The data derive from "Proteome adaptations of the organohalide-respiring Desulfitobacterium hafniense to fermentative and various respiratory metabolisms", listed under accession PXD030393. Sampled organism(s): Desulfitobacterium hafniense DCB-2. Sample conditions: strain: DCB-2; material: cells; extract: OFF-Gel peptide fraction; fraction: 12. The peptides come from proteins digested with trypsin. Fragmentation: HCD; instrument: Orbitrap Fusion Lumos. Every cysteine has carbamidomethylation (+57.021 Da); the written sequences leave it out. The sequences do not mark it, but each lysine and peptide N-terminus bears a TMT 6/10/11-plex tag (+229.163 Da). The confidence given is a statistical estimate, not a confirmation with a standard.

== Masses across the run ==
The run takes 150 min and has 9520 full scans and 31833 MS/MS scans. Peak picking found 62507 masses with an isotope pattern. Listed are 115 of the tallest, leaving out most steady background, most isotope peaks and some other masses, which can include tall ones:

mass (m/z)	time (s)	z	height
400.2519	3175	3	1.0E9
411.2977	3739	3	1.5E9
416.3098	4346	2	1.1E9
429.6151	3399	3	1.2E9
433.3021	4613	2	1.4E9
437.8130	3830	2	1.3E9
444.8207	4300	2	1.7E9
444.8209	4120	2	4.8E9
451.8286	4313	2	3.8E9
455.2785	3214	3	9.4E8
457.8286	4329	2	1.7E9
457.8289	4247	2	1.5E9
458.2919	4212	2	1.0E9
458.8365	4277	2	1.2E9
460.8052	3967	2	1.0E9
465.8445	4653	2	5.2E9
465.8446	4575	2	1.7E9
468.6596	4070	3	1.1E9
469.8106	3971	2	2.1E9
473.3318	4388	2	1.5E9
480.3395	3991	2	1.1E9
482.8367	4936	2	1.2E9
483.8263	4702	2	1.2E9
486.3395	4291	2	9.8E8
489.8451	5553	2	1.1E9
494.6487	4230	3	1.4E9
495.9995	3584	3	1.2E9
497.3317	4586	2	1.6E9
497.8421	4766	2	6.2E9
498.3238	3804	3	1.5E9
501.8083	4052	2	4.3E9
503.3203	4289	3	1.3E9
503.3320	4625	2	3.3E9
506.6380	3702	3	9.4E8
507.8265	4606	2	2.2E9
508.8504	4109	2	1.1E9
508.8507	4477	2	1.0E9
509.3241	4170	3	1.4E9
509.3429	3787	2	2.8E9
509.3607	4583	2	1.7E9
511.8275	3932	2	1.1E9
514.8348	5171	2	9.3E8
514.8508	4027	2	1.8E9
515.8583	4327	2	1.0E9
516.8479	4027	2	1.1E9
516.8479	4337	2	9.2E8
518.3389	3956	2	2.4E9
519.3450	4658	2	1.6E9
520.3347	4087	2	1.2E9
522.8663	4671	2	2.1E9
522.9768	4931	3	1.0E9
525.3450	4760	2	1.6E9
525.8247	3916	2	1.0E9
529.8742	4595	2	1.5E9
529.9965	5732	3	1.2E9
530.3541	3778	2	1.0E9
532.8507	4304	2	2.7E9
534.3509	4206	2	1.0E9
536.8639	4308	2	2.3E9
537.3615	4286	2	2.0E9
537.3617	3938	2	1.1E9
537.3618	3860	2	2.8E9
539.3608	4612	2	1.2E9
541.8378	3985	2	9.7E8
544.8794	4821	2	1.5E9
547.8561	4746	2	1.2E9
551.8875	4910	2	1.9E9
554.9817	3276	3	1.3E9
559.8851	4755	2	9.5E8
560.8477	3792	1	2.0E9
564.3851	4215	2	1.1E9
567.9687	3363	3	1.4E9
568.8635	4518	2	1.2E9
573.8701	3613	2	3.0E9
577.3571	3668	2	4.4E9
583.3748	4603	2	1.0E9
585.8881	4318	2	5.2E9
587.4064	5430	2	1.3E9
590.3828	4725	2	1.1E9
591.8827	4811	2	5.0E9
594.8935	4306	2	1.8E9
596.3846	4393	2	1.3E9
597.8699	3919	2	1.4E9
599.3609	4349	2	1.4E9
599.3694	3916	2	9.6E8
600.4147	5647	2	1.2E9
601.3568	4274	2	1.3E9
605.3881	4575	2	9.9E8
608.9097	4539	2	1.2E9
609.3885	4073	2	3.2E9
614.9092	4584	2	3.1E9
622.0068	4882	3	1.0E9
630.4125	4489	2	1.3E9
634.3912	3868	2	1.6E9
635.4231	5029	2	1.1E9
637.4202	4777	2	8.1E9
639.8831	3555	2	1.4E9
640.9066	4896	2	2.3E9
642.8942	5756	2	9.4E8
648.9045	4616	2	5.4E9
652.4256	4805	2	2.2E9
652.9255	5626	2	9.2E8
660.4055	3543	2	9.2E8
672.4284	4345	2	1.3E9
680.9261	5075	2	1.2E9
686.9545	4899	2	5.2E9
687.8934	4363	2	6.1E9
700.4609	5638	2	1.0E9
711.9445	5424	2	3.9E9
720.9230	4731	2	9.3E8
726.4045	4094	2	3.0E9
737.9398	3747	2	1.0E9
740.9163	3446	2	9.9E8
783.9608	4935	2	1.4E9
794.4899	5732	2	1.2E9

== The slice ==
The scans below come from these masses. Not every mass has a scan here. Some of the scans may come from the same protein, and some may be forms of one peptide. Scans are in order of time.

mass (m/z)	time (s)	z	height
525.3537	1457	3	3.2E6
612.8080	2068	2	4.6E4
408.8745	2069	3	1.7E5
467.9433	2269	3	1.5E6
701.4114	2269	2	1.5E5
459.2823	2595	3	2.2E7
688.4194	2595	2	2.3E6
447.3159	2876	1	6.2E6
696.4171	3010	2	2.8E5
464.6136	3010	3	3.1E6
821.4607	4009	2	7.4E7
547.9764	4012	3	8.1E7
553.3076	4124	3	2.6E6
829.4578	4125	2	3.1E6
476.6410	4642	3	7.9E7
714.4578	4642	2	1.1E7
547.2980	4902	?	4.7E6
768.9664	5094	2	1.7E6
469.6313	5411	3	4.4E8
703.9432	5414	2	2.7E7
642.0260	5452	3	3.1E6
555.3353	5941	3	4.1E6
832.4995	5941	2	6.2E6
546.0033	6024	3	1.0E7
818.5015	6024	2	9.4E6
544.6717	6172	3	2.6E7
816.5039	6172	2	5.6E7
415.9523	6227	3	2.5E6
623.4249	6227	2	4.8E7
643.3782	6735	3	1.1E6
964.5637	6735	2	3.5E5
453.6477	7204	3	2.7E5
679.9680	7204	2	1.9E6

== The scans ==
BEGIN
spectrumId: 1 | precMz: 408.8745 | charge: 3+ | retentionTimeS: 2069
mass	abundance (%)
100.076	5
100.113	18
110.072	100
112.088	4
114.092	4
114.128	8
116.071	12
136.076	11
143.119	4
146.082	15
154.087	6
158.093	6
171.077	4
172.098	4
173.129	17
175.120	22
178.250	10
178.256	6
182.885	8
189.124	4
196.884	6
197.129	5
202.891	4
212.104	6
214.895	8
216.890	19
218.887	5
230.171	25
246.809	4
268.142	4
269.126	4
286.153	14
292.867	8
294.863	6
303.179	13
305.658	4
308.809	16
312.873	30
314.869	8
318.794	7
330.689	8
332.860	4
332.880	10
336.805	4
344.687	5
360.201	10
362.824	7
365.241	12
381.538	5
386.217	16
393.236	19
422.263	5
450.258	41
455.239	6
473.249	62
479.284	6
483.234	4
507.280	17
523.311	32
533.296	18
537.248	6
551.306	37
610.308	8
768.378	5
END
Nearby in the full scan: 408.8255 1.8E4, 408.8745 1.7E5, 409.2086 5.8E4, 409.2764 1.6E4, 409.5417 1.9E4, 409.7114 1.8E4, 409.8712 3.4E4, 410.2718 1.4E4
Candidate: YGTHSM(+15.99)QR, probability 0.99
Marked peaks: 110.07 [H immonium], 112.09 [R-NH3 immonium], 136.08 [Y immonium], 158.09 [y1-NH3], 175.12 [y1], 230.17 [tag ion], 269.13 [y4^2], 286.15 [y2-NH3], 303.18 [y2], 344.69 [b4^2], 365.24 [a1], 386.22 [y3-CH4SO], 393.24 [b1], 422.26 [a2], 450.26 [b2], 473.25 [y4-CH4SO], 523.31 [a3], 533.30 [b3-H2O], 537.25 [y4], 551.31 [b3], 610.31 [y5-CH4SO], 768.38 [y7-CH4SO]

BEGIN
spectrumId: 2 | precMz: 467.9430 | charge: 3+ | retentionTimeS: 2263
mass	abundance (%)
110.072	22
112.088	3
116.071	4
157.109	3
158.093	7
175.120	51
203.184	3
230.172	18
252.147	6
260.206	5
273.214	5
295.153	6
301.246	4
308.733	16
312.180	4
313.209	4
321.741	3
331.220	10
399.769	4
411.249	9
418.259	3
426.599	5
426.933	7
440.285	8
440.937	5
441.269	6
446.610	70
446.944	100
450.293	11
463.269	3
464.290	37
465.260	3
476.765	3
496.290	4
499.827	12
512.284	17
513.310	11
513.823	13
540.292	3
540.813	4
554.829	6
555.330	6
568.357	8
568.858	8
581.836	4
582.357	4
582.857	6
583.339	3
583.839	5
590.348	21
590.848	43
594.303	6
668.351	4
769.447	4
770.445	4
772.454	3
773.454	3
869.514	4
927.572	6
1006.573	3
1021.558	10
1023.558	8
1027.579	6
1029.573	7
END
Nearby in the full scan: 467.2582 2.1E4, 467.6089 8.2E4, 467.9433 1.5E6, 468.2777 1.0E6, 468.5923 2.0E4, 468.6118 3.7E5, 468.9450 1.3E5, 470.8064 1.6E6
Candidate: M(+15.99)KQEVHR, probability 0.98
Marked peaks: 110.07 [H immonium], 112.09 [R-NH3 immonium], 157.11 [y1-H2O], 158.09 [y1-NH3], 175.12 [y1], 230.17 [tag ion], 295.15 [y2-NH3], 312.18 [y2], 411.25 [y3], 446.61 [prec-CH4SO^3], 446.94 [prec-CH4SO^3 iso1], 496.29 [b4^2], 513.31 [y6^2], 540.29 [y4], 668.35 [y5], 927.57 [b4-CH4SO]

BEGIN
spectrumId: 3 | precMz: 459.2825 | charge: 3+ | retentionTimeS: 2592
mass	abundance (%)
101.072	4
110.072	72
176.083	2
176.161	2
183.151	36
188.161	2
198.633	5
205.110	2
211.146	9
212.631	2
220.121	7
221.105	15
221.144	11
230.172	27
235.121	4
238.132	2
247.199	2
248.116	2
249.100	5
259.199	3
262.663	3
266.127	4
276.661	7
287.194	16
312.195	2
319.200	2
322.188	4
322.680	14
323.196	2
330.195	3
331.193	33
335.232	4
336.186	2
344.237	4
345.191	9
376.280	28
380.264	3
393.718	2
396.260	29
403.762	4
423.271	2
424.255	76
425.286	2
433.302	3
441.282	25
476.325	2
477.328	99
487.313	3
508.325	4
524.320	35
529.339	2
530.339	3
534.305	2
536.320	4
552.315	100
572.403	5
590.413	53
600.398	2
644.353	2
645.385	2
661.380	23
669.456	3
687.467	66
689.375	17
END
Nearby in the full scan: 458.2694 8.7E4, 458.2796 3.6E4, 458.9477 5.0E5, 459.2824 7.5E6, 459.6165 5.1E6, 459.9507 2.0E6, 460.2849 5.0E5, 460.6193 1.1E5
Candidate: GHQHPLTK, probability 0.99
Marked peaks: 101.07 [Q immonium], 110.07 [H immonium], 183.15 [int(PL-CO)], 211.15 [int(PL)], 212.63 [b2^2], 230.17 [tag ion], 235.12 [int(HP)], 238.13 [int(HQ-CO)], 259.20 [a1], 266.13 [int(HQ)], 276.66 [b3^2], 287.19 [b1], 312.20 [int(PLT)], 335.23 [y4-H2O^2], 336.19 [b4-H2O^2], 344.24 [y4^2], 345.19 [b4^2], 376.28 [y1], 393.72 [b5^2], 396.26 [a2], 403.76 [y5-H2O^2], 424.26 [b2], 477.33 [y2], 524.32 [a3], 534.31 [b3-H2O], 536.32 [y7-H2O^2], 552.32 [b3], 572.40 [y3-H2O], 590.41 [y3], 661.38 [a4], 669.46 [y4-H2O], 687.47 [y4], 689.38 [b4]

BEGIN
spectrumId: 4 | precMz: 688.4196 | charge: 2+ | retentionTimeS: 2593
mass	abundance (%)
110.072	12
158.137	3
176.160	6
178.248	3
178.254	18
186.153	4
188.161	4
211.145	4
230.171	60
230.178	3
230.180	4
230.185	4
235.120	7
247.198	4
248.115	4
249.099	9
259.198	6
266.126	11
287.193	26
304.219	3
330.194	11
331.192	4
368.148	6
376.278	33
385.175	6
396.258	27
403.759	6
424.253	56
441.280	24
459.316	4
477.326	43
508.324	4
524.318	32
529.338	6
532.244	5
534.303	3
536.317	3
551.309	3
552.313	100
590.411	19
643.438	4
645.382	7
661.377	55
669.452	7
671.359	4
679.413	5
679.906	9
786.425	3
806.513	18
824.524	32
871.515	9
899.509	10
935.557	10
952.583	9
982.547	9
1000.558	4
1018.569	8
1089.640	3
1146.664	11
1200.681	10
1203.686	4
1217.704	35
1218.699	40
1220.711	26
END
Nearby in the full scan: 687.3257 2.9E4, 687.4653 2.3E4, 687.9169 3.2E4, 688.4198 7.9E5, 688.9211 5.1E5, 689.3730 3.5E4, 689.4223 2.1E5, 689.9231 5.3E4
The same neutral mass as scan 3, at another charge and at about the same time. Shared peaks include scan 3's b1, b2, b3, y1, y2 and y3.
Candidate: GHQHPLTK, probability 0.99
Marked peaks: 110.07 [H immonium], 211.15 [int(PL)], 230.17 [tag ion], 235.12 [int(HP)], 259.20 [a1], 266.13 [int(HQ)], 287.19 [b1], 376.28 [y1], 396.26 [a2], 403.76 [y5-H2O^2], 424.25 [b2], 459.32 [y2-H2O], 477.33 [y2], 524.32 [a3], 534.30 [b3-H2O], 536.32 [y7-H2O^2], 552.31 [b3], 590.41 [y3], 669.45 [y4-H2O], 671.36 [b4-H2O], 679.41 [prec-H2O^2], 679.91 [prec-NH3^2], 786.43 [b5], 806.51 [y5-H2O], 824.52 [y5], 871.52 [a6], 899.51 [b6], 935.56 [y6-NH3], 952.58 [y6], 982.55 [b7-H2O], 1000.56 [b7], 1089.64 [y7]

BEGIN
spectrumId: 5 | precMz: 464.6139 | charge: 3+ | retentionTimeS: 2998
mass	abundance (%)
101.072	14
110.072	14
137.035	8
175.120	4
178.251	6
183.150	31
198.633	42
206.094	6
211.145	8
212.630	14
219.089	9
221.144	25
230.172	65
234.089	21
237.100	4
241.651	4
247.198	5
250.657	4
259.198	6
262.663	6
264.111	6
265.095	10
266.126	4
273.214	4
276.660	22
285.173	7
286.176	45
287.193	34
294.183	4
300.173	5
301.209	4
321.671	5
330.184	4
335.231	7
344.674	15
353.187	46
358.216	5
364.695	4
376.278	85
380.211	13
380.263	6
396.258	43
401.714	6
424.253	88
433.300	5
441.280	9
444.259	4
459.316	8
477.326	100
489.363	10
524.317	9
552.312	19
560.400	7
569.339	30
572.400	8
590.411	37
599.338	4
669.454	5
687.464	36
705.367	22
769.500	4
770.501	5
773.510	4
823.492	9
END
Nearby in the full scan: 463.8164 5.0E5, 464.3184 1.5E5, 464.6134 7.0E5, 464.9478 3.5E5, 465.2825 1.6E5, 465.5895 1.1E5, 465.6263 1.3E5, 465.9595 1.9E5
Compared with scan 3, the neutral mass is about 15.99 Da heavier. The peaks in common include that scan's b2, b2^2, b3, b3^2, y1, y2, y3 and y4. Shifted by that mass, divided by the ion's charge: scan 3's b4 to 705.37, b4^2 to 353.19, b5^2 to 401.71.
Candidate: GHQH(+15.99)PLTK, probability 0.90
Marked peaks: 101.07 [Q immonium], 110.07 [H immonium], 183.15 [int(PL-CO)], 211.15 [int(PL)], 212.63 [b2^2], 230.17 [tag ion], 259.20 [a1], 266.13 [int(HQ)], 276.66 [b3^2], 287.19 [b1], 335.23 [y4-H2O^2], 344.67 [b4-NH3^2], 353.19 [b4^2], 376.28 [y1], 396.26 [a2], 401.71 [b5^2], 424.25 [b2], 459.32 [y2-H2O], 477.33 [y2], 524.32 [a3], 552.31 [b3], 572.40 [y3-H2O], 590.41 [y3], 669.45 [y4-H2O], 687.46 [y4], 705.37 [b4], 823.49 [y5-NH3]

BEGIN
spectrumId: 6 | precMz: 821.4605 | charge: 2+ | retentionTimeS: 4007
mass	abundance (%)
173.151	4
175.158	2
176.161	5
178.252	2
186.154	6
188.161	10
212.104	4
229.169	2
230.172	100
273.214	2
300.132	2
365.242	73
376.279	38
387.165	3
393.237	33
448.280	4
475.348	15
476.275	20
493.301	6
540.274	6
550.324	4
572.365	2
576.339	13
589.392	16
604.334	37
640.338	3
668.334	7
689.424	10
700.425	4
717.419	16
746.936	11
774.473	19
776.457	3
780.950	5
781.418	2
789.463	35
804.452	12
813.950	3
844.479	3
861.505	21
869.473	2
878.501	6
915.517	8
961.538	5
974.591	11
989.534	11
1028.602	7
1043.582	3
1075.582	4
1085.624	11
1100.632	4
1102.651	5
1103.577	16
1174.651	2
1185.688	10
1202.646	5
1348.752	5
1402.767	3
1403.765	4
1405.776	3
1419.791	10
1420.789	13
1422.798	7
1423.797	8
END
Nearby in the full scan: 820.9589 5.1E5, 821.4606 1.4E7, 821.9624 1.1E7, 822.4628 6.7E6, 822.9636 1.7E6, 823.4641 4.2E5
Candidate: YM(+15.99)QLSGQNVK, probability 0.99
Marked peaks: 230.17 [tag ion], 300.13 [int(GQN)], 365.24 [a1], 376.28 [y1], 387.17 [int(SGQN)], 393.24 [b1], 475.35 [y2], 476.28 [b2-CH4SO], 540.27 [b2], 572.37 [y3-NH3], 589.39 [y3], 604.33 [b3-CH4SO], 640.34 [a3], 668.33 [b3], 700.43 [y4-NH3], 717.42 [b4-CH4SO], 774.47 [y5], 781.42 [b4], 789.46 [prec-CH4SO^2], 804.45 [b5-CH4SO], 844.48 [y6-NH3], 861.51 [y6], 974.59 [y7], 989.53 [b7-CH4SO], 1085.62 [y8-NH3], 1102.65 [y8], 1103.58 [b8-CH4SO], 1185.69 [y9-CH4SO], 1202.65 [b9-CH4SO]

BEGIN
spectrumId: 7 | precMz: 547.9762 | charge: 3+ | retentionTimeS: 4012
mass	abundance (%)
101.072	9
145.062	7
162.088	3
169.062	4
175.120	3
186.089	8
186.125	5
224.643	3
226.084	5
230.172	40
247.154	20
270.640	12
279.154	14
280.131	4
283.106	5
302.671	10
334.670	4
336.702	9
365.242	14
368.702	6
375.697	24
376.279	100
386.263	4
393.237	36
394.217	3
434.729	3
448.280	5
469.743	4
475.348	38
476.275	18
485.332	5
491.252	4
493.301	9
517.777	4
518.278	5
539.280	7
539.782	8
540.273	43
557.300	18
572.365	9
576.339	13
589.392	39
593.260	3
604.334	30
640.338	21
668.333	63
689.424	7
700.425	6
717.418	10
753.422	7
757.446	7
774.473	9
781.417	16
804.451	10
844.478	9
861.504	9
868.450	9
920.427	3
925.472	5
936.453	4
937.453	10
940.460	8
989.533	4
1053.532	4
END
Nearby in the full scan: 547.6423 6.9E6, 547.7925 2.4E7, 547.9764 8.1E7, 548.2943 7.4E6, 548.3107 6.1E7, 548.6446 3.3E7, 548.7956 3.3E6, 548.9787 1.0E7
The same neutral mass as scan 6, in a different charge state and at about the same time. Shared peaks include that scan's b2, b3, b4, y1, y2, y3, y5 and y6.
Candidate: YM(+15.99)QLSGQNVK, probability 0.99
Marked peaks: 101.07 [Q immonium], 145.06 [int(SG)], 186.09 [int(GQ)], 230.17 [tag ion], 365.24 [a1], 376.28 [y1], 393.24 [b1], 475.35 [y2], 476.28 [b2-CH4SO], 540.27 [b2], 572.37 [y3-NH3], 589.39 [y3], 604.33 [b3-CH4SO], 640.34 [a3], 668.33 [b3], 700.43 [y4-NH3], 717.42 [b4-CH4SO], 753.42 [a4], 757.45 [y5-NH3], 774.47 [y5], 781.42 [b4], 804.45 [b5-CH4SO], 844.48 [y6-NH3], 861.50 [y6], 868.45 [b5], 925.47 [b6], 989.53 [b7-CH4SO], 1053.53 [b7]

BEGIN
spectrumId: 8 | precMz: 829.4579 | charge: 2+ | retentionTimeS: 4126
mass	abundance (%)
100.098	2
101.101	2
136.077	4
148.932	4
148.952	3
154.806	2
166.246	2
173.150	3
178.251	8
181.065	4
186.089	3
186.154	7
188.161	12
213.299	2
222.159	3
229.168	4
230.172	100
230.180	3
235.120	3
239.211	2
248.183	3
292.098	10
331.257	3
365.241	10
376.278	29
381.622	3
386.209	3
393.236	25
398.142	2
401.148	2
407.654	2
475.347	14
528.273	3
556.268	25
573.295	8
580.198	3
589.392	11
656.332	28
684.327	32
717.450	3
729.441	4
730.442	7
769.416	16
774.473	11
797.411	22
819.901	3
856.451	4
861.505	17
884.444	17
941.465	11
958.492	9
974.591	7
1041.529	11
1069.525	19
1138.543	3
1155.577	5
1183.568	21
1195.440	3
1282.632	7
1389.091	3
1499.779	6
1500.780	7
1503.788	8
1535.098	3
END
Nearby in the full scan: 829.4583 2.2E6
Against scan 7, the neutral mass is about 15.99 Da heavier. Recurring here: that scan's b1, y1, y2, y3, y5 and y6. Shifted by that mass: that scan's b2 to 556.27, b3 to 684.33, b4 to 797.41, b5 to 884.44, b6 to 941.47.
Candidate: YM(+31.99)QLSGQNVK, probability 0.90
Marked peaks: 136.08 [Y immonium], 186.09 [int(GQ)], 230.17 [tag ion], 292.10 [int(M(+31.99)Q)], 365.24 [a1], 376.28 [y1], 393.24 [b1], 475.35 [y2], 528.27 [a2], 556.27 [b2], 589.39 [y3], 656.33 [a3], 684.33 [b3], 717.45 [y4], 769.42 [a4], 774.47 [y5], 797.41 [b4], 856.45 [a5], 861.51 [y6], 884.44 [b5], 941.47 [b6], 974.59 [y7], 1041.53 [a7], 1069.53 [b7], 1155.58 [a8], 1183.57 [b8], 1282.63 [b9]

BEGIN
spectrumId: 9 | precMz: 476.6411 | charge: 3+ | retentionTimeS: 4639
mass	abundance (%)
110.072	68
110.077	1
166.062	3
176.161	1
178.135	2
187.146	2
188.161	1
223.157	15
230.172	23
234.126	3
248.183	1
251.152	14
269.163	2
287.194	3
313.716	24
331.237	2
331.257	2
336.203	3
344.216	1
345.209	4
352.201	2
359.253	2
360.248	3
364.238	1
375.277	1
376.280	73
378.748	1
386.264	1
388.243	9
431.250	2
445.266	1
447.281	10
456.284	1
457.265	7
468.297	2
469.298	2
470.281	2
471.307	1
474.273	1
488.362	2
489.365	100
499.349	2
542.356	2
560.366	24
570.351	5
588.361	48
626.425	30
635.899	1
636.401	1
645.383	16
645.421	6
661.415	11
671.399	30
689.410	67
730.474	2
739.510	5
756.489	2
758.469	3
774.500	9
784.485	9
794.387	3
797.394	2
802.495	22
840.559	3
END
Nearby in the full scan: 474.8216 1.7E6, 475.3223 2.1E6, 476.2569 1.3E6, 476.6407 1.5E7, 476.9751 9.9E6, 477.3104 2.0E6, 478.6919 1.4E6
Candidate: GTSITLHLK, probability 0.99
Marked peaks: 110.07 [H immonium], 223.16 [int(LH-CO)], 230.17 [tag ion], 251.15 [int(LH)], 287.19 [b1], 313.72 [y3^2], 352.20 [int(TLH)], 359.25 [y1-NH3], 360.25 [a2], 364.24 [int(LHL)], 376.28 [y1], 388.24 [b2], 447.28 [a3], 457.27 [b3-H2O], 470.28 [b7^2], 489.37 [y2], 560.37 [a4], 570.35 [b4-H2O], 588.36 [b4], 626.43 [y3], 661.42 [a5], 671.40 [b5-H2O], 689.41 [b5], 739.51 [y4], 774.50 [a6], 784.49 [b6-H2O], 802.50 [b6], 840.56 [y5]

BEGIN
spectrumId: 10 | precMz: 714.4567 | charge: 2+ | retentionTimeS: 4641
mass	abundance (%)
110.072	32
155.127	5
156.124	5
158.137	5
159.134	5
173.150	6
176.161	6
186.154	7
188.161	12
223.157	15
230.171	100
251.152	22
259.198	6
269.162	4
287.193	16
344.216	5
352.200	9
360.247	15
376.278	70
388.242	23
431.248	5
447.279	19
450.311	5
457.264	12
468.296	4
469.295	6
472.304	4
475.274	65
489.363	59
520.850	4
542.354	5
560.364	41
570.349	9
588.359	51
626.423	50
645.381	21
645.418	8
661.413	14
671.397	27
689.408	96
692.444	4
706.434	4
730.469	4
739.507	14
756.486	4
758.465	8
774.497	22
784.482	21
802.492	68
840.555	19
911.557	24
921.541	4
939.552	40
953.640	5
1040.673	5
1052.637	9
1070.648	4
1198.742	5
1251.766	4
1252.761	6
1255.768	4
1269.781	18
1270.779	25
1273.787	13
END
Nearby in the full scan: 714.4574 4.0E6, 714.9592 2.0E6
The same neutral mass as scan 9, in a different charge state and at about the same time. Recurring here: that scan's b4, b5, b6, y1, y2, y3, y4 and y5.
Candidate: GTSITLHLK, probability 0.99
Marked peaks: 110.07 [H immonium], 223.16 [int(LH-CO)], 230.17 [tag ion], 251.15 [int(LH)], 259.20 [a1], 287.19 [b1], 352.20 [int(TLH)], 360.25 [a2], 376.28 [y1], 388.24 [b2], 447.28 [a3], 457.26 [b3-H2O], 475.27 [b3], 489.36 [y2], 560.36 [a4], 570.35 [b4-H2O], 588.36 [b4], 626.42 [y3], 661.41 [a5], 671.40 [b5-H2O], 689.41 [b5], 739.51 [y4], 774.50 [a6], 784.48 [b6-H2O], 802.49 [b6], 840.56 [y5], 911.56 [a7], 921.54 [b7-H2O], 939.55 [b7], 953.64 [y6], 1040.67 [y7], 1052.64 [b8]

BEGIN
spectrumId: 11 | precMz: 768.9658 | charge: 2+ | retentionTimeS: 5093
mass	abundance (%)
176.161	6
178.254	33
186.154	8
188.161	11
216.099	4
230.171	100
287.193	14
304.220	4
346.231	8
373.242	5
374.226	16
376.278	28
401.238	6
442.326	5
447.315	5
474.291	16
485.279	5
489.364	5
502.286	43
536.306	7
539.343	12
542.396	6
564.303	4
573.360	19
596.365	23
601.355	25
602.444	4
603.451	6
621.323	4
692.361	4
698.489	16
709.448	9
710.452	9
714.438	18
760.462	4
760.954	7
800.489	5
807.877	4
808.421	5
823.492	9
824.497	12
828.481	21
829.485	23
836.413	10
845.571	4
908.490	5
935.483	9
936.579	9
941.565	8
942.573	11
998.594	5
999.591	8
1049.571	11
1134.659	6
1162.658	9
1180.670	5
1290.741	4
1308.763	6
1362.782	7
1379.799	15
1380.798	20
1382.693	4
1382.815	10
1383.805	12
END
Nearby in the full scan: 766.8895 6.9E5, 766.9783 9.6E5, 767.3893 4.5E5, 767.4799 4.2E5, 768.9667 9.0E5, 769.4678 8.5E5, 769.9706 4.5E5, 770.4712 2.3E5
Candidate: GSQVLNLGYK, probability 0.99
Marked peaks: 230.17 [tag ion], 287.19 [b1], 346.23 [a2], 374.23 [b2], 376.28 [y1], 474.29 [a3], 502.29 [b3], 539.34 [y2], 573.36 [a4], 596.37 [y3], 601.36 [b4], 709.45 [y4], 714.44 [b5], 800.49 [a6], 823.49 [y5], 828.48 [b6], 936.58 [y6], 941.57 [b7], 998.59 [b8]

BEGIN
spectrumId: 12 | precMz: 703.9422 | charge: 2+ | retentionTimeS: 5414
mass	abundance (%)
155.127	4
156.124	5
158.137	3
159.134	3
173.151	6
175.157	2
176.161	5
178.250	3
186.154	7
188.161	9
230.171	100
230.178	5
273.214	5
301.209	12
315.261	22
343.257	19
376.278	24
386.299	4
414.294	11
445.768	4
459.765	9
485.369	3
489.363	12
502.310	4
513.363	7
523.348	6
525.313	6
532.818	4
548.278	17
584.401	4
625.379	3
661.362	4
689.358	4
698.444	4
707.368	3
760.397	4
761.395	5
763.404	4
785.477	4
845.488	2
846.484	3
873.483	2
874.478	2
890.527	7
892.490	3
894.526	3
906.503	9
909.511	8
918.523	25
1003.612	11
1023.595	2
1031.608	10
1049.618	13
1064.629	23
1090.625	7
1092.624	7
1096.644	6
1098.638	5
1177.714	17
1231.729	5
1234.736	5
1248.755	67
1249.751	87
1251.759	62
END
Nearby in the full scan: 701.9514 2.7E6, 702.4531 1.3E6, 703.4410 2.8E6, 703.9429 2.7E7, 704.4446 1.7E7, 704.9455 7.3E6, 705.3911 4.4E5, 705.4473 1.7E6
Candidate: ALVANSVFK, probability 0.85 / something unlisted, probability 0.15
Marked peaks: 230.17 [tag ion], 273.21 [a1], 301.21 [b1], 376.28 [y1], 386.30 [a2], 414.29 [b2], 485.37 [a3], 513.36 [b3], 523.35 [y2], 584.40 [b4], 698.44 [b5], 785.48 [b6], 894.53 [y6], 1031.61 [b8]

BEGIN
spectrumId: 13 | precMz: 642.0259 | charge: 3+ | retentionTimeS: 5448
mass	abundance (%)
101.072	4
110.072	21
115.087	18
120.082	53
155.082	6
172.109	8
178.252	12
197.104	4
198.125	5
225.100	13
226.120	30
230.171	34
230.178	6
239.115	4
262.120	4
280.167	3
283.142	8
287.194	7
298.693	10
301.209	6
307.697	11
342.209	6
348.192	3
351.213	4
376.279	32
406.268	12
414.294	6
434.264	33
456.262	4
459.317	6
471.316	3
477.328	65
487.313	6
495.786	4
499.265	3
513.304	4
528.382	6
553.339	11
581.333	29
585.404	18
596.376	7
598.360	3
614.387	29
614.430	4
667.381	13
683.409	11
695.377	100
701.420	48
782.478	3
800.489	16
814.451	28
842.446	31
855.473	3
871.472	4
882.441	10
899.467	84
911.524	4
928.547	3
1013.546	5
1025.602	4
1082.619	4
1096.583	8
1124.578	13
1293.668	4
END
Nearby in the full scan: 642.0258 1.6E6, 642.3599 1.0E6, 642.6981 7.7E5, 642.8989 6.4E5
Candidate: GFFNFGPQVSHTK, probability 0.99
Marked peaks: 101.07 [Q immonium], 110.07 [H immonium], 120.08 [F immonium], 155.08 [int(GP)], 197.10 [int(SH-CO)], 198.13 [int(PQ-CO)], 225.10 [int(SH)], 226.12 [int(PQ)], 230.17 [tag ion], 239.12 [int(HT)], 262.12 [int(FN)], 283.14 [int(GPQ)], 287.19 [b1], 298.69 [y3-H2O^2], 307.70 [y3^2], 342.21 [y4-H2O^2], 351.21 [y4^2], 376.28 [y1], 406.27 [a2], 434.26 [b2], 456.26 [y6-NH3^2], 459.32 [y2-H2O], 477.33 [y2], 513.30 [y7^2], 553.34 [a3], 581.33 [b3], 596.38 [y3-H2O], 614.39 [y3], 667.38 [a4], 683.41 [y4-H2O], 695.38 [b4], 701.42 [y4], 782.48 [y5-H2O], 800.49 [y5], 814.45 [a5], 842.45 [b5], 871.47 [a6], 882.44 [b6-NH3], 899.47 [b6], 911.52 [y6-NH3], 928.55 [y6], 1025.60 [y7], 1082.62 [y8], 1096.58 [a8], 1124.58 [b8], 1293.67 [b10-NH3]

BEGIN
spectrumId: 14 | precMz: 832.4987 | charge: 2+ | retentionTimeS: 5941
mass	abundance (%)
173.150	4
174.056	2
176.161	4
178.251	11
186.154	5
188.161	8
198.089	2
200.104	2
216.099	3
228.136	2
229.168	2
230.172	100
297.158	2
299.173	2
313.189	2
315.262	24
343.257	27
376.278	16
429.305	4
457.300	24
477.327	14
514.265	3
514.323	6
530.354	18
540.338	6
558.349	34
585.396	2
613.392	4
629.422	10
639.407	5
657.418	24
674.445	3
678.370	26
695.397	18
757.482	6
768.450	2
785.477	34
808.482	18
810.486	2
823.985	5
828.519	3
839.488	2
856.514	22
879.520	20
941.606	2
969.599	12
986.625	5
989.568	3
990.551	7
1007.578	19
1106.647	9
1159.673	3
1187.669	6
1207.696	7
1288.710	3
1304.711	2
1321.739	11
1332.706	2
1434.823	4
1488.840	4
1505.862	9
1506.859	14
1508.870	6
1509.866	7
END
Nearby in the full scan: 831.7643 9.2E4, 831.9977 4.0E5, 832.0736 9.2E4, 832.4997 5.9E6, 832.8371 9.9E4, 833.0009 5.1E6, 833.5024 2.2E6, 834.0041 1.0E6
Candidate: INTVQALW(+31.99)TK, probability 0.90
Marked peaks: 198.09 [int(NT-H2O)], 200.10 [int(QA)], 216.10 [int(NT)], 228.14 [int(VQ)], 230.17 [tag ion], 299.17 [int(VQA)], 313.19 [int(QAL)], 315.26 [a1], 343.26 [b1], 376.28 [y1], 429.31 [a2], 457.30 [b2], 477.33 [y2], 530.35 [a3], 540.34 [b3-H2O], 558.35 [b3], 629.42 [a4], 639.41 [b4-H2O], 657.42 [b4], 678.37 [y3-NH3], 695.40 [y3], 757.48 [a5], 768.45 [b5-NH3], 785.48 [b5], 808.48 [y4], 823.99 [prec-NH3^2], 828.52 [a6], 839.49 [b6-NH3], 856.51 [b6], 879.52 [y5], 941.61 [a7], 969.60 [b7], 989.57 [y6-H2O], 990.55 [y6-NH3], 1007.58 [y6], 1106.65 [y7], 1159.67 [a8], 1187.67 [b8], 1207.70 [y8], 1288.71 [b9], 1304.71 [y9-NH3], 1321.74 [y9]

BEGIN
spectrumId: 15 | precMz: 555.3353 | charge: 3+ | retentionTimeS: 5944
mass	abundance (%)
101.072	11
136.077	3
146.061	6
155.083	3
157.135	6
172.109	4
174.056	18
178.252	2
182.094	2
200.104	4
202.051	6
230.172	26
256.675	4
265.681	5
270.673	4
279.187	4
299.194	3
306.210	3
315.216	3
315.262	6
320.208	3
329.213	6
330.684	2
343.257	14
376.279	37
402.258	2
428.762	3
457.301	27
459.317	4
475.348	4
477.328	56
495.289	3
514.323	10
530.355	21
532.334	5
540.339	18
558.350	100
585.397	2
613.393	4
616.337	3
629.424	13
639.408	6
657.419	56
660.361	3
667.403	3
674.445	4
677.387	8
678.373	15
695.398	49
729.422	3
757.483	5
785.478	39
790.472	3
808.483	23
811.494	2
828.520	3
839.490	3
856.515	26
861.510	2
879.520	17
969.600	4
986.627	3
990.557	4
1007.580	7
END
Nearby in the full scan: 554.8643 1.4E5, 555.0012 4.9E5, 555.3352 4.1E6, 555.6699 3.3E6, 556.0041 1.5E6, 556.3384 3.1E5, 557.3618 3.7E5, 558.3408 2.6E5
Same neutral mass as scan 14, in a different charge state and at about the same time. Shared peaks include that scan's b6, b7, y1, y2, y3, y4, y5 and y6.
Candidate: INTVQALW(+31.99)TK, probability 0.90
Marked peaks: 101.07 [Q immonium], 172.11 [int(QA-CO)], 200.10 [int(QA)], 230.17 [tag ion], 315.26 [a1], 343.26 [b1], 376.28 [y1], 457.30 [b2], 459.32 [y2-H2O], 477.33 [y2], 495.29 [y6-H2O^2], 530.36 [a3], 540.34 [b3-H2O], 558.35 [b3], 629.42 [a4], 639.41 [b4-H2O], 657.42 [b4], 677.39 [y3-H2O], 678.37 [y3-NH3], 695.40 [y3], 757.48 [a5], 785.48 [b5], 790.47 [y4-H2O], 808.48 [y4], 828.52 [a6], 839.49 [b6-NH3], 856.52 [b6], 861.51 [y5-H2O], 879.52 [y5], 969.60 [b7], 990.56 [y6-NH3], 1007.58 [y6]

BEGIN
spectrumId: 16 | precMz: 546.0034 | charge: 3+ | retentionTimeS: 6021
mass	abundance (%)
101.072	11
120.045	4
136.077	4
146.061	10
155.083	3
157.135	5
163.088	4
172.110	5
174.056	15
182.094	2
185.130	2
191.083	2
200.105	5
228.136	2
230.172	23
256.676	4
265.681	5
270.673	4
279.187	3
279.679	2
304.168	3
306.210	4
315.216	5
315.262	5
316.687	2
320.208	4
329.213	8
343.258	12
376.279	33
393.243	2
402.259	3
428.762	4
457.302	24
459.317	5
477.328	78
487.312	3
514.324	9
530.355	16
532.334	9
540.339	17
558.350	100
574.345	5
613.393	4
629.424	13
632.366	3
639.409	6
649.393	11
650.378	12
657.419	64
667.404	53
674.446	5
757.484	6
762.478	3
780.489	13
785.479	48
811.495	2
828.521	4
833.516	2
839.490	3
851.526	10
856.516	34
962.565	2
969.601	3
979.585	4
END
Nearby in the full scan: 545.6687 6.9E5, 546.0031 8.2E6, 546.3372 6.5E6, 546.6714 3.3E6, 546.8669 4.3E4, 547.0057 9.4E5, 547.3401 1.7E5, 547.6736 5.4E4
Relative to scan 14, the neutral mass is about 27.99 Da lighter. Recurring here: scan 14's b2, b3, b4, b5, b6, b7, y1 and y2. Moved by the same mass: that scan's y3 to 667.40, y4 to 780.49, y5 to 851.53, y6 to 979.59.
Candidate: INTVQALW(+3.99)TK, probability 0.90
Marked peaks: 101.07 [Q immonium], 157.14 [int(AL-CO)], 172.11 [int(QA-CO)], 185.13 [int(AL)], 200.11 [int(QA)], 228.14 [int(VQ)], 230.17 [tag ion], 304.17 [int(LW(+3.99))], 315.26 [a1], 343.26 [b1], 376.28 [y1], 457.30 [b2], 459.32 [y2-H2O], 477.33 [y2], 530.36 [a3], 540.34 [b3-H2O], 558.35 [b3], 629.42 [a4], 639.41 [b4-H2O], 649.39 [y3-H2O], 650.38 [y3-NH3], 657.42 [b4], 667.40 [y3], 757.48 [a5], 762.48 [y4-H2O], 780.49 [y4], 785.48 [b5], 828.52 [a6], 833.52 [y5-H2O], 839.49 [b6-NH3], 851.53 [y5], 856.52 [b6], 962.57 [y6-NH3], 969.60 [b7], 979.59 [y6]

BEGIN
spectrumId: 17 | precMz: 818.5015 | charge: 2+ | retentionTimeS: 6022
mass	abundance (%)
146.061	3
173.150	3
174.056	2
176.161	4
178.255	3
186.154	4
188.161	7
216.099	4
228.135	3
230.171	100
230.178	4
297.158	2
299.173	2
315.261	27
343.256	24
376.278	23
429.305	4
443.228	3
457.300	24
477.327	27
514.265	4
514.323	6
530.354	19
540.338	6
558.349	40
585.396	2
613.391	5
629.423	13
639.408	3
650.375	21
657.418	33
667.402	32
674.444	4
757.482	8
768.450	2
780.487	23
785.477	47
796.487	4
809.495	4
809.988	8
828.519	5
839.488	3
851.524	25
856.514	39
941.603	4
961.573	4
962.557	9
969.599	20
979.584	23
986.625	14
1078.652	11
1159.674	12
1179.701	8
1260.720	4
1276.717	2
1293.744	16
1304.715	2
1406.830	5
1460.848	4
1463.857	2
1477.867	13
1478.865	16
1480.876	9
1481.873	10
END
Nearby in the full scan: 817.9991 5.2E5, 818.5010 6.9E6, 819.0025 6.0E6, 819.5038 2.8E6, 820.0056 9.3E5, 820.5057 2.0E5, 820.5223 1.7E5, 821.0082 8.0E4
The same neutral mass as scan 16, at another charge and at about the same time. The peaks in common include that scan's b6, b7, y1, y2, y3, y4, y5 and y6.
Candidate: INTVQALW(+3.99)TK, probability 0.90
Marked peaks: 216.10 [int(NT)], 228.14 [int(VQ)], 230.17 [tag ion], 299.17 [int(VQA)], 315.26 [a1], 343.26 [b1], 376.28 [y1], 429.31 [a2], 443.23 [int(NTVQ)], 457.30 [b2], 477.33 [y2], 530.35 [a3], 540.34 [b3-H2O], 558.35 [b3], 629.42 [a4], 639.41 [b4-H2O], 650.38 [y3-NH3], 657.42 [b4], 667.40 [y3], 757.48 [a5], 768.45 [b5-NH3], 780.49 [y4], 785.48 [b5], 809.50 [prec-H2O^2], 809.99 [prec-NH3^2], 828.52 [a6], 839.49 [b6-NH3], 851.52 [y5], 856.51 [b6], 941.60 [a7], 961.57 [y6-H2O], 962.56 [y6-NH3], 969.60 [b7], 979.58 [y6], 1078.65 [y7], 1159.67 [b8], 1179.70 [y8], 1260.72 [b9], 1276.72 [y9-NH3], 1293.74 [y9]

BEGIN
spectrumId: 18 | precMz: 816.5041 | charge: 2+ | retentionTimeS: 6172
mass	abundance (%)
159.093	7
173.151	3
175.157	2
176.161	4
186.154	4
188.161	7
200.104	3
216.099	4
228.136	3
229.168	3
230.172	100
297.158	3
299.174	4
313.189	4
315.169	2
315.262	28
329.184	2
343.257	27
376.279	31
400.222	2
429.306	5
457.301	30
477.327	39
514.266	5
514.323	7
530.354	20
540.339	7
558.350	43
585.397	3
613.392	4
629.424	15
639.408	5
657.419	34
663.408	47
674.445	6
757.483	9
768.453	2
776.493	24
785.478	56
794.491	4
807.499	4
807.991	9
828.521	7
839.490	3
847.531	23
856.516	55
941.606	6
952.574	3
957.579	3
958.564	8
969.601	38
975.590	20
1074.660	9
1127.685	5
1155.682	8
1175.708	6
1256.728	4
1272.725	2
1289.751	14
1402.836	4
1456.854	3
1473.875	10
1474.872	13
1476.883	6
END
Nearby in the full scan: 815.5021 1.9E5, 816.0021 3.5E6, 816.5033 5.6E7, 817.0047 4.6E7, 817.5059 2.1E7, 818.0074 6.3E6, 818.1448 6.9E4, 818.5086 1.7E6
Relative to scan 16, this peptide measures about 3.99 Da lighter. Recurring here: scan 16's b2, b3, b4, b5, b6, b7, y1 and y2. Shifted by that mass: that scan's y3 to 663.41, y4 to 776.49, y5 to 847.53, y6 to 975.59.
Candidate: INTVQALWTK, probability 0.99
Marked peaks: 159.09 [W immonium], 200.10 [int(QA)], 216.10 [int(NT)], 228.14 [int(VQ)], 230.17 [tag ion], 297.16 [int(NTV-H2O)], 299.17 [int(VQA)], 313.19 [int(QAL)], 315.17 [int(NTV)], 315.26 [a1], 329.18 [int(TVQ)], 343.26 [b1], 376.28 [y1], 400.22 [int(TVQA)], 429.31 [a2], 457.30 [b2], 477.33 [y2], 530.35 [a3], 540.34 [b3-H2O], 558.35 [b3], 629.42 [a4], 639.41 [b4-H2O], 657.42 [b4], 663.41 [y3], 757.48 [a5], 768.45 [b5-NH3], 776.49 [y4], 785.48 [b5], 807.50 [prec-H2O^2], 807.99 [prec-NH3^2], 828.52 [a6], 839.49 [b6-NH3], 847.53 [y5], 856.52 [b6], 941.61 [a7], 952.57 [b7-NH3], 957.58 [y6-H2O], 958.56 [y6-NH3], 969.60 [b7], 975.59 [y6], 1074.66 [y7], 1127.69 [a8], 1155.68 [b8], 1175.71 [y8], 1256.73 [b9], 1272.73 [y9-NH3], 1289.75 [y9]

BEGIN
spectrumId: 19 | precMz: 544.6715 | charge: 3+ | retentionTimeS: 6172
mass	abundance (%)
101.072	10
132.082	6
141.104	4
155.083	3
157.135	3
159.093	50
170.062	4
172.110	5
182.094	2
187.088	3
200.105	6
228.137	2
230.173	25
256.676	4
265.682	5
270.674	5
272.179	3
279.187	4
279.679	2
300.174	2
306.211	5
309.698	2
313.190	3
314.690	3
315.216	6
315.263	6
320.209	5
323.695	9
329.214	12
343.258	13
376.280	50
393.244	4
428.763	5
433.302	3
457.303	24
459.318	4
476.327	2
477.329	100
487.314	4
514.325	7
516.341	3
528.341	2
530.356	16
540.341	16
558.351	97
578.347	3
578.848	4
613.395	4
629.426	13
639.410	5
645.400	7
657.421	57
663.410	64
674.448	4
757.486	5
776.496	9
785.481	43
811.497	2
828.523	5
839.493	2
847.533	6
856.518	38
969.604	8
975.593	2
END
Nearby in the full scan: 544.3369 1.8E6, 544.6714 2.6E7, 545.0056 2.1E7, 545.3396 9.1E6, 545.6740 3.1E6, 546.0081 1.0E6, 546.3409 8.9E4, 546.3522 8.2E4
Same neutral mass as scan 18, at another charge and at about the same time. The peaks in common include that scan's b6, b7, y1, y2, y3, y4, y5 and y6.
Candidate: INTVQALWTK, probability 0.99
Marked peaks: 101.07 [Q immonium], 159.09 [W immonium], 172.11 [int(QA-CO)], 200.11 [int(QA)], 228.14 [int(VQ)], 230.17 [tag ion], 272.18 [int(LW-CO)], 300.17 [int(LW)], 313.19 [int(QAL)], 315.26 [a1], 323.70 [y3-NH3^2], 343.26 [b1], 376.28 [y1], 457.30 [b2], 459.32 [y2-H2O], 477.33 [y2], 530.36 [a3], 540.34 [b3-H2O], 558.35 [b3], 629.43 [a4], 639.41 [b4-H2O], 645.40 [y3-H2O], 657.42 [b4], 663.41 [y3], 757.49 [a5], 776.50 [y4], 785.48 [b5], 828.52 [a6], 839.49 [b6-NH3], 847.53 [y5], 856.52 [b6], 969.60 [b7], 975.59 [y6]

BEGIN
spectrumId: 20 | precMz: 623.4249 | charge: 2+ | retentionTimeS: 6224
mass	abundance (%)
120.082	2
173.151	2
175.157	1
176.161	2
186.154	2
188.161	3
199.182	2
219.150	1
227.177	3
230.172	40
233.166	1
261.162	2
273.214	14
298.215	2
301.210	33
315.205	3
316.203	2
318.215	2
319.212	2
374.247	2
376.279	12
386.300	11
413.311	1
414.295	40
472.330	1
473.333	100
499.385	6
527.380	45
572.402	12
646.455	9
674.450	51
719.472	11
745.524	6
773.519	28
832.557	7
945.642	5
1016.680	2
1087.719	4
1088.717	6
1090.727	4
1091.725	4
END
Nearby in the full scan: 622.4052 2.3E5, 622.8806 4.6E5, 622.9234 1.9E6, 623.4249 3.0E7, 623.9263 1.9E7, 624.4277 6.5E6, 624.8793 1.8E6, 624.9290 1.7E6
Candidate: ALLFVPK, probability 0.99
Marked peaks: 120.08 [F immonium], 199.18 [int(LL-CO)], 227.18 [int(LL)], 230.17 [tag ion], 233.17 [int(LF-CO)], 261.16 [int(LF)], 273.21 [a1], 301.21 [b1], 374.25 [int(LLF)], 376.28 [y1], 386.30 [a2], 414.30 [b2], 473.33 [y2], 499.39 [a3], 527.38 [b3], 572.40 [y3], 646.46 [a4], 674.45 [b4], 719.47 [y4], 745.52 [a5], 773.52 [b5], 832.56 [y5], 945.64 [y6]

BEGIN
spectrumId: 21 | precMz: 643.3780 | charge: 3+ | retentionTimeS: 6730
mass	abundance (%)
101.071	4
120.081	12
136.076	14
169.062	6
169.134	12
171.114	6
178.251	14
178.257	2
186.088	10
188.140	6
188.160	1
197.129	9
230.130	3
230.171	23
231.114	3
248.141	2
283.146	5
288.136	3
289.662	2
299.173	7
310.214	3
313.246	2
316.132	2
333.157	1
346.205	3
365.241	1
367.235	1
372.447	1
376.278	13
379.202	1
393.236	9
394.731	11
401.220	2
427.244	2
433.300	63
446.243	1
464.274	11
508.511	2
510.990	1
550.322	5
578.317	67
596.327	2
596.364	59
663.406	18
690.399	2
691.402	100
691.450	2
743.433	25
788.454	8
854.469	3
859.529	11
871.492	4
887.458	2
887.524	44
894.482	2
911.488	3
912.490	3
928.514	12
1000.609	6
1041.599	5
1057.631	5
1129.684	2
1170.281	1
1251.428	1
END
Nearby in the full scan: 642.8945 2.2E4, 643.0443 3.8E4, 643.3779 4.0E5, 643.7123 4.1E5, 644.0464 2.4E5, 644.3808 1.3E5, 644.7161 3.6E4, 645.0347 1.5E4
Candidate: YANLPVLGQFYGK, probability 0.99
Marked peaks: 101.07 [Q immonium], 120.08 [F immonium], 136.08 [Y immonium], 169.13 [int(PV-CO)], 171.11 [int(LG)], 186.09 [int(AN)], 197.13 [int(PV)], 230.17 [tag ion], 299.17 [int(ANL)], 310.21 [int(LPV)], 333.16 [int(GQF)], 365.24 [a1], 367.24 [int(PVLG)], 376.28 [y1], 393.24 [b1], 433.30 [y2], 446.24 [int(LGQF)], 464.27 [b2], 550.32 [a3], 578.32 [b3], 596.36 [y3], 663.41 [a4], 691.40 [b4], 743.43 [y4], 788.45 [b5], 854.47 [y5-NH3], 859.53 [a6], 871.49 [y5], 887.52 [b6], 911.49 [y6-NH3], 912.49 [y6-NH3 iso1], 928.51 [y6], 1000.61 [b7], 1041.60 [y7], 1057.63 [b8]

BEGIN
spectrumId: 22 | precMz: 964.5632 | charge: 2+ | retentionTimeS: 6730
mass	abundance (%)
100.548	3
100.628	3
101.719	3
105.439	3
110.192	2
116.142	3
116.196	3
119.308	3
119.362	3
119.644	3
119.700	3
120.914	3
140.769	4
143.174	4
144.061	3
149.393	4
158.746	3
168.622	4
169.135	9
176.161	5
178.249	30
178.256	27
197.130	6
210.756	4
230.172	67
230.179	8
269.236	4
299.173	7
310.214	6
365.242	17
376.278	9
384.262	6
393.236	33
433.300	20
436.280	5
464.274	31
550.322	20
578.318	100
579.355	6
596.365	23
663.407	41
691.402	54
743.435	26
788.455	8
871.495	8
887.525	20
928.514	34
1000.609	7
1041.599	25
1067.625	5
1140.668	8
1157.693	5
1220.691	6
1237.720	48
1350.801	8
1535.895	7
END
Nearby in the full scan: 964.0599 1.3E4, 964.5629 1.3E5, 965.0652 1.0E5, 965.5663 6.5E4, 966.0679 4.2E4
Same neutral mass as scan 21, at another charge and at about the same time. The peaks in common include that scan's b7, y1, y2, y3, y4, y5, y6 and y7.
Candidate: YANLPVLGQFYGK, probability 0.99
Marked peaks: 169.14 [int(PV-CO)], 197.13 [int(PV)], 230.17 [tag ion], 299.17 [int(ANL)], 310.21 [int(LPV)], 365.24 [a1], 376.28 [y1], 393.24 [b1], 433.30 [y2], 436.28 [a2], 464.27 [b2], 550.32 [a3], 578.32 [b3], 596.37 [y3], 663.41 [a4], 691.40 [b4], 743.44 [y4], 788.46 [b5], 871.50 [y5], 887.53 [b6], 928.51 [y6], 1000.61 [b7], 1041.60 [y7], 1140.67 [y8], 1220.69 [y9-NH3], 1237.72 [y9], 1350.80 [y10], 1535.90 [y12]

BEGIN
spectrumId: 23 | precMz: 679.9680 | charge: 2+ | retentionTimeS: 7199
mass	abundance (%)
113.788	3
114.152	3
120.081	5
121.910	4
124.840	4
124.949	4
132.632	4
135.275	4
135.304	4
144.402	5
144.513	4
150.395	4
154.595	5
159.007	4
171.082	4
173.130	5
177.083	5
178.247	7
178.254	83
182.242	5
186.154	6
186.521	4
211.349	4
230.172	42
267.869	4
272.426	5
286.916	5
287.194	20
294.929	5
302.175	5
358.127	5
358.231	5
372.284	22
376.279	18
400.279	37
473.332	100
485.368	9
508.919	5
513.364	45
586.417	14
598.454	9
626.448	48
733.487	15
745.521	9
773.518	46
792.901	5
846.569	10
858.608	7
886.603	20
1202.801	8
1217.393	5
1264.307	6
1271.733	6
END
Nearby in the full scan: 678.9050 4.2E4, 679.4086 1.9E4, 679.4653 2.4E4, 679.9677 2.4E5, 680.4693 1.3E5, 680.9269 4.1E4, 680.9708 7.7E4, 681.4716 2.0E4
Candidate: GILIFLPK, probability 0.99
Marked peaks: 120.08 [F immonium], 230.17 [tag ion], 287.19 [b1], 372.28 [a2], 376.28 [y1], 400.28 [b2], 473.33 [y2], 485.37 [a3], 513.36 [b3], 586.42 [y3], 598.45 [a4], 626.45 [b4], 733.49 [y4], 745.52 [a5], 773.52 [b5], 846.57 [y5], 858.61 [a6], 886.60 [b6]

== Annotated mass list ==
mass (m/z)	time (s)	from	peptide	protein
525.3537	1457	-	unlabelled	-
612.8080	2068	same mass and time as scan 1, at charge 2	YGTHSM(+15.99)QR	htpG
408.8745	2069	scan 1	YGTHSM(+15.99)QR	htpG
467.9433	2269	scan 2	M(+15.99)KQEVHR	pheS
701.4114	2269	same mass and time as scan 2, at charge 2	M(+15.99)KQEVHR	pheS
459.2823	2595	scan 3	GHQHPLTK	pheS
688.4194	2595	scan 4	GHQHPLTK	pheS
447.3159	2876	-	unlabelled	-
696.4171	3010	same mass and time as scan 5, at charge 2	GHQH(+15.99)PLTK	pheS
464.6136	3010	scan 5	GHQH(+15.99)PLTK	pheS
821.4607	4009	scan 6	YM(+15.99)QLSGQNVK	htpG
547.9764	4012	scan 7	YM(+15.99)QLSGQNVK	htpG
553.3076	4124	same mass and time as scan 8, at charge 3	YM(+31.99)QLSGQNVK	htpG
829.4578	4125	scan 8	YM(+31.99)QLSGQNVK	htpG
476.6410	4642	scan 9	GTSITLHLK	htpG
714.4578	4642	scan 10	GTSITLHLK	htpG
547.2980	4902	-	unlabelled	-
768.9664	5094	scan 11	GSQVLNLGYK	Transcriptional regulator, GntR family (B8FP89)
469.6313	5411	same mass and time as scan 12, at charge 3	ALVANSVFK	Periplasmic binding protein (B8FUK0)
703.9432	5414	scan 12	ALVANSVFK	Periplasmic binding protein (B8FUK0)
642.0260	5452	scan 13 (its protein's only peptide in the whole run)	GFFNFGPQVSHTK	Probable butyrate:acetyl-CoA coenzyme A-transferase (B8FXG2) (rests on one peptide)
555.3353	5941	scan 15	INTVQALW(+31.99)TK	htpG
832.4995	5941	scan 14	INTVQALW(+31.99)TK	htpG
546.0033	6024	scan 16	INTVQALW(+3.99)TK	htpG
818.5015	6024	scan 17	INTVQALW(+3.99)TK	htpG
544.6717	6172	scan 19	INTVQALWTK	htpG
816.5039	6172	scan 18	INTVQALWTK	htpG
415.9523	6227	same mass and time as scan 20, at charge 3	ALLFVPK	htpG
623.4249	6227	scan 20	ALLFVPK	htpG
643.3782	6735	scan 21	YANLPVLGQFYGK	Periplasmic binding protein (B8FUK0)
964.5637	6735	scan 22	YANLPVLGQFYGK	Periplasmic binding protein (B8FUK0)
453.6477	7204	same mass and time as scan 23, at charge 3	GILIFLPK	Transcriptional regulator, GntR family (B8FP89)
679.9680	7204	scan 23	GILIFLPK	Transcriptional regulator, GntR family (B8FP89)

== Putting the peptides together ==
- Scans 1, 6, 7, 8, 9, 10, 14, 15, 16, 17, 18, 19 and 20: 5 peptides of Chaperone protein HtpG (htpG, Q24VT7). These scans cover residues 48-57, 173-181, 215-224, 264-270 and 530-537 of its 614 residues.
- Scans 2, 3, 4 and 5: 2 peptides of Phenylalanine--tRNA ligase alpha subunit (pheS, B8G0L8). These scans cover residues 1-7 and 105-112 of its 340 residues.
- Scans 11 and 23: 2 peptides of Transcriptional regulator, GntR family (Dhaf_1564, B8FP89). These scans cover residues 70-77 and 79-88 of its 238 residues.
- Scans 12, 21 and 22: 2 peptides of Periplasmic binding protein (Dhaf_4265, B8FUK0). These scans cover residues 129-141 and 385-393 of its 393 residues.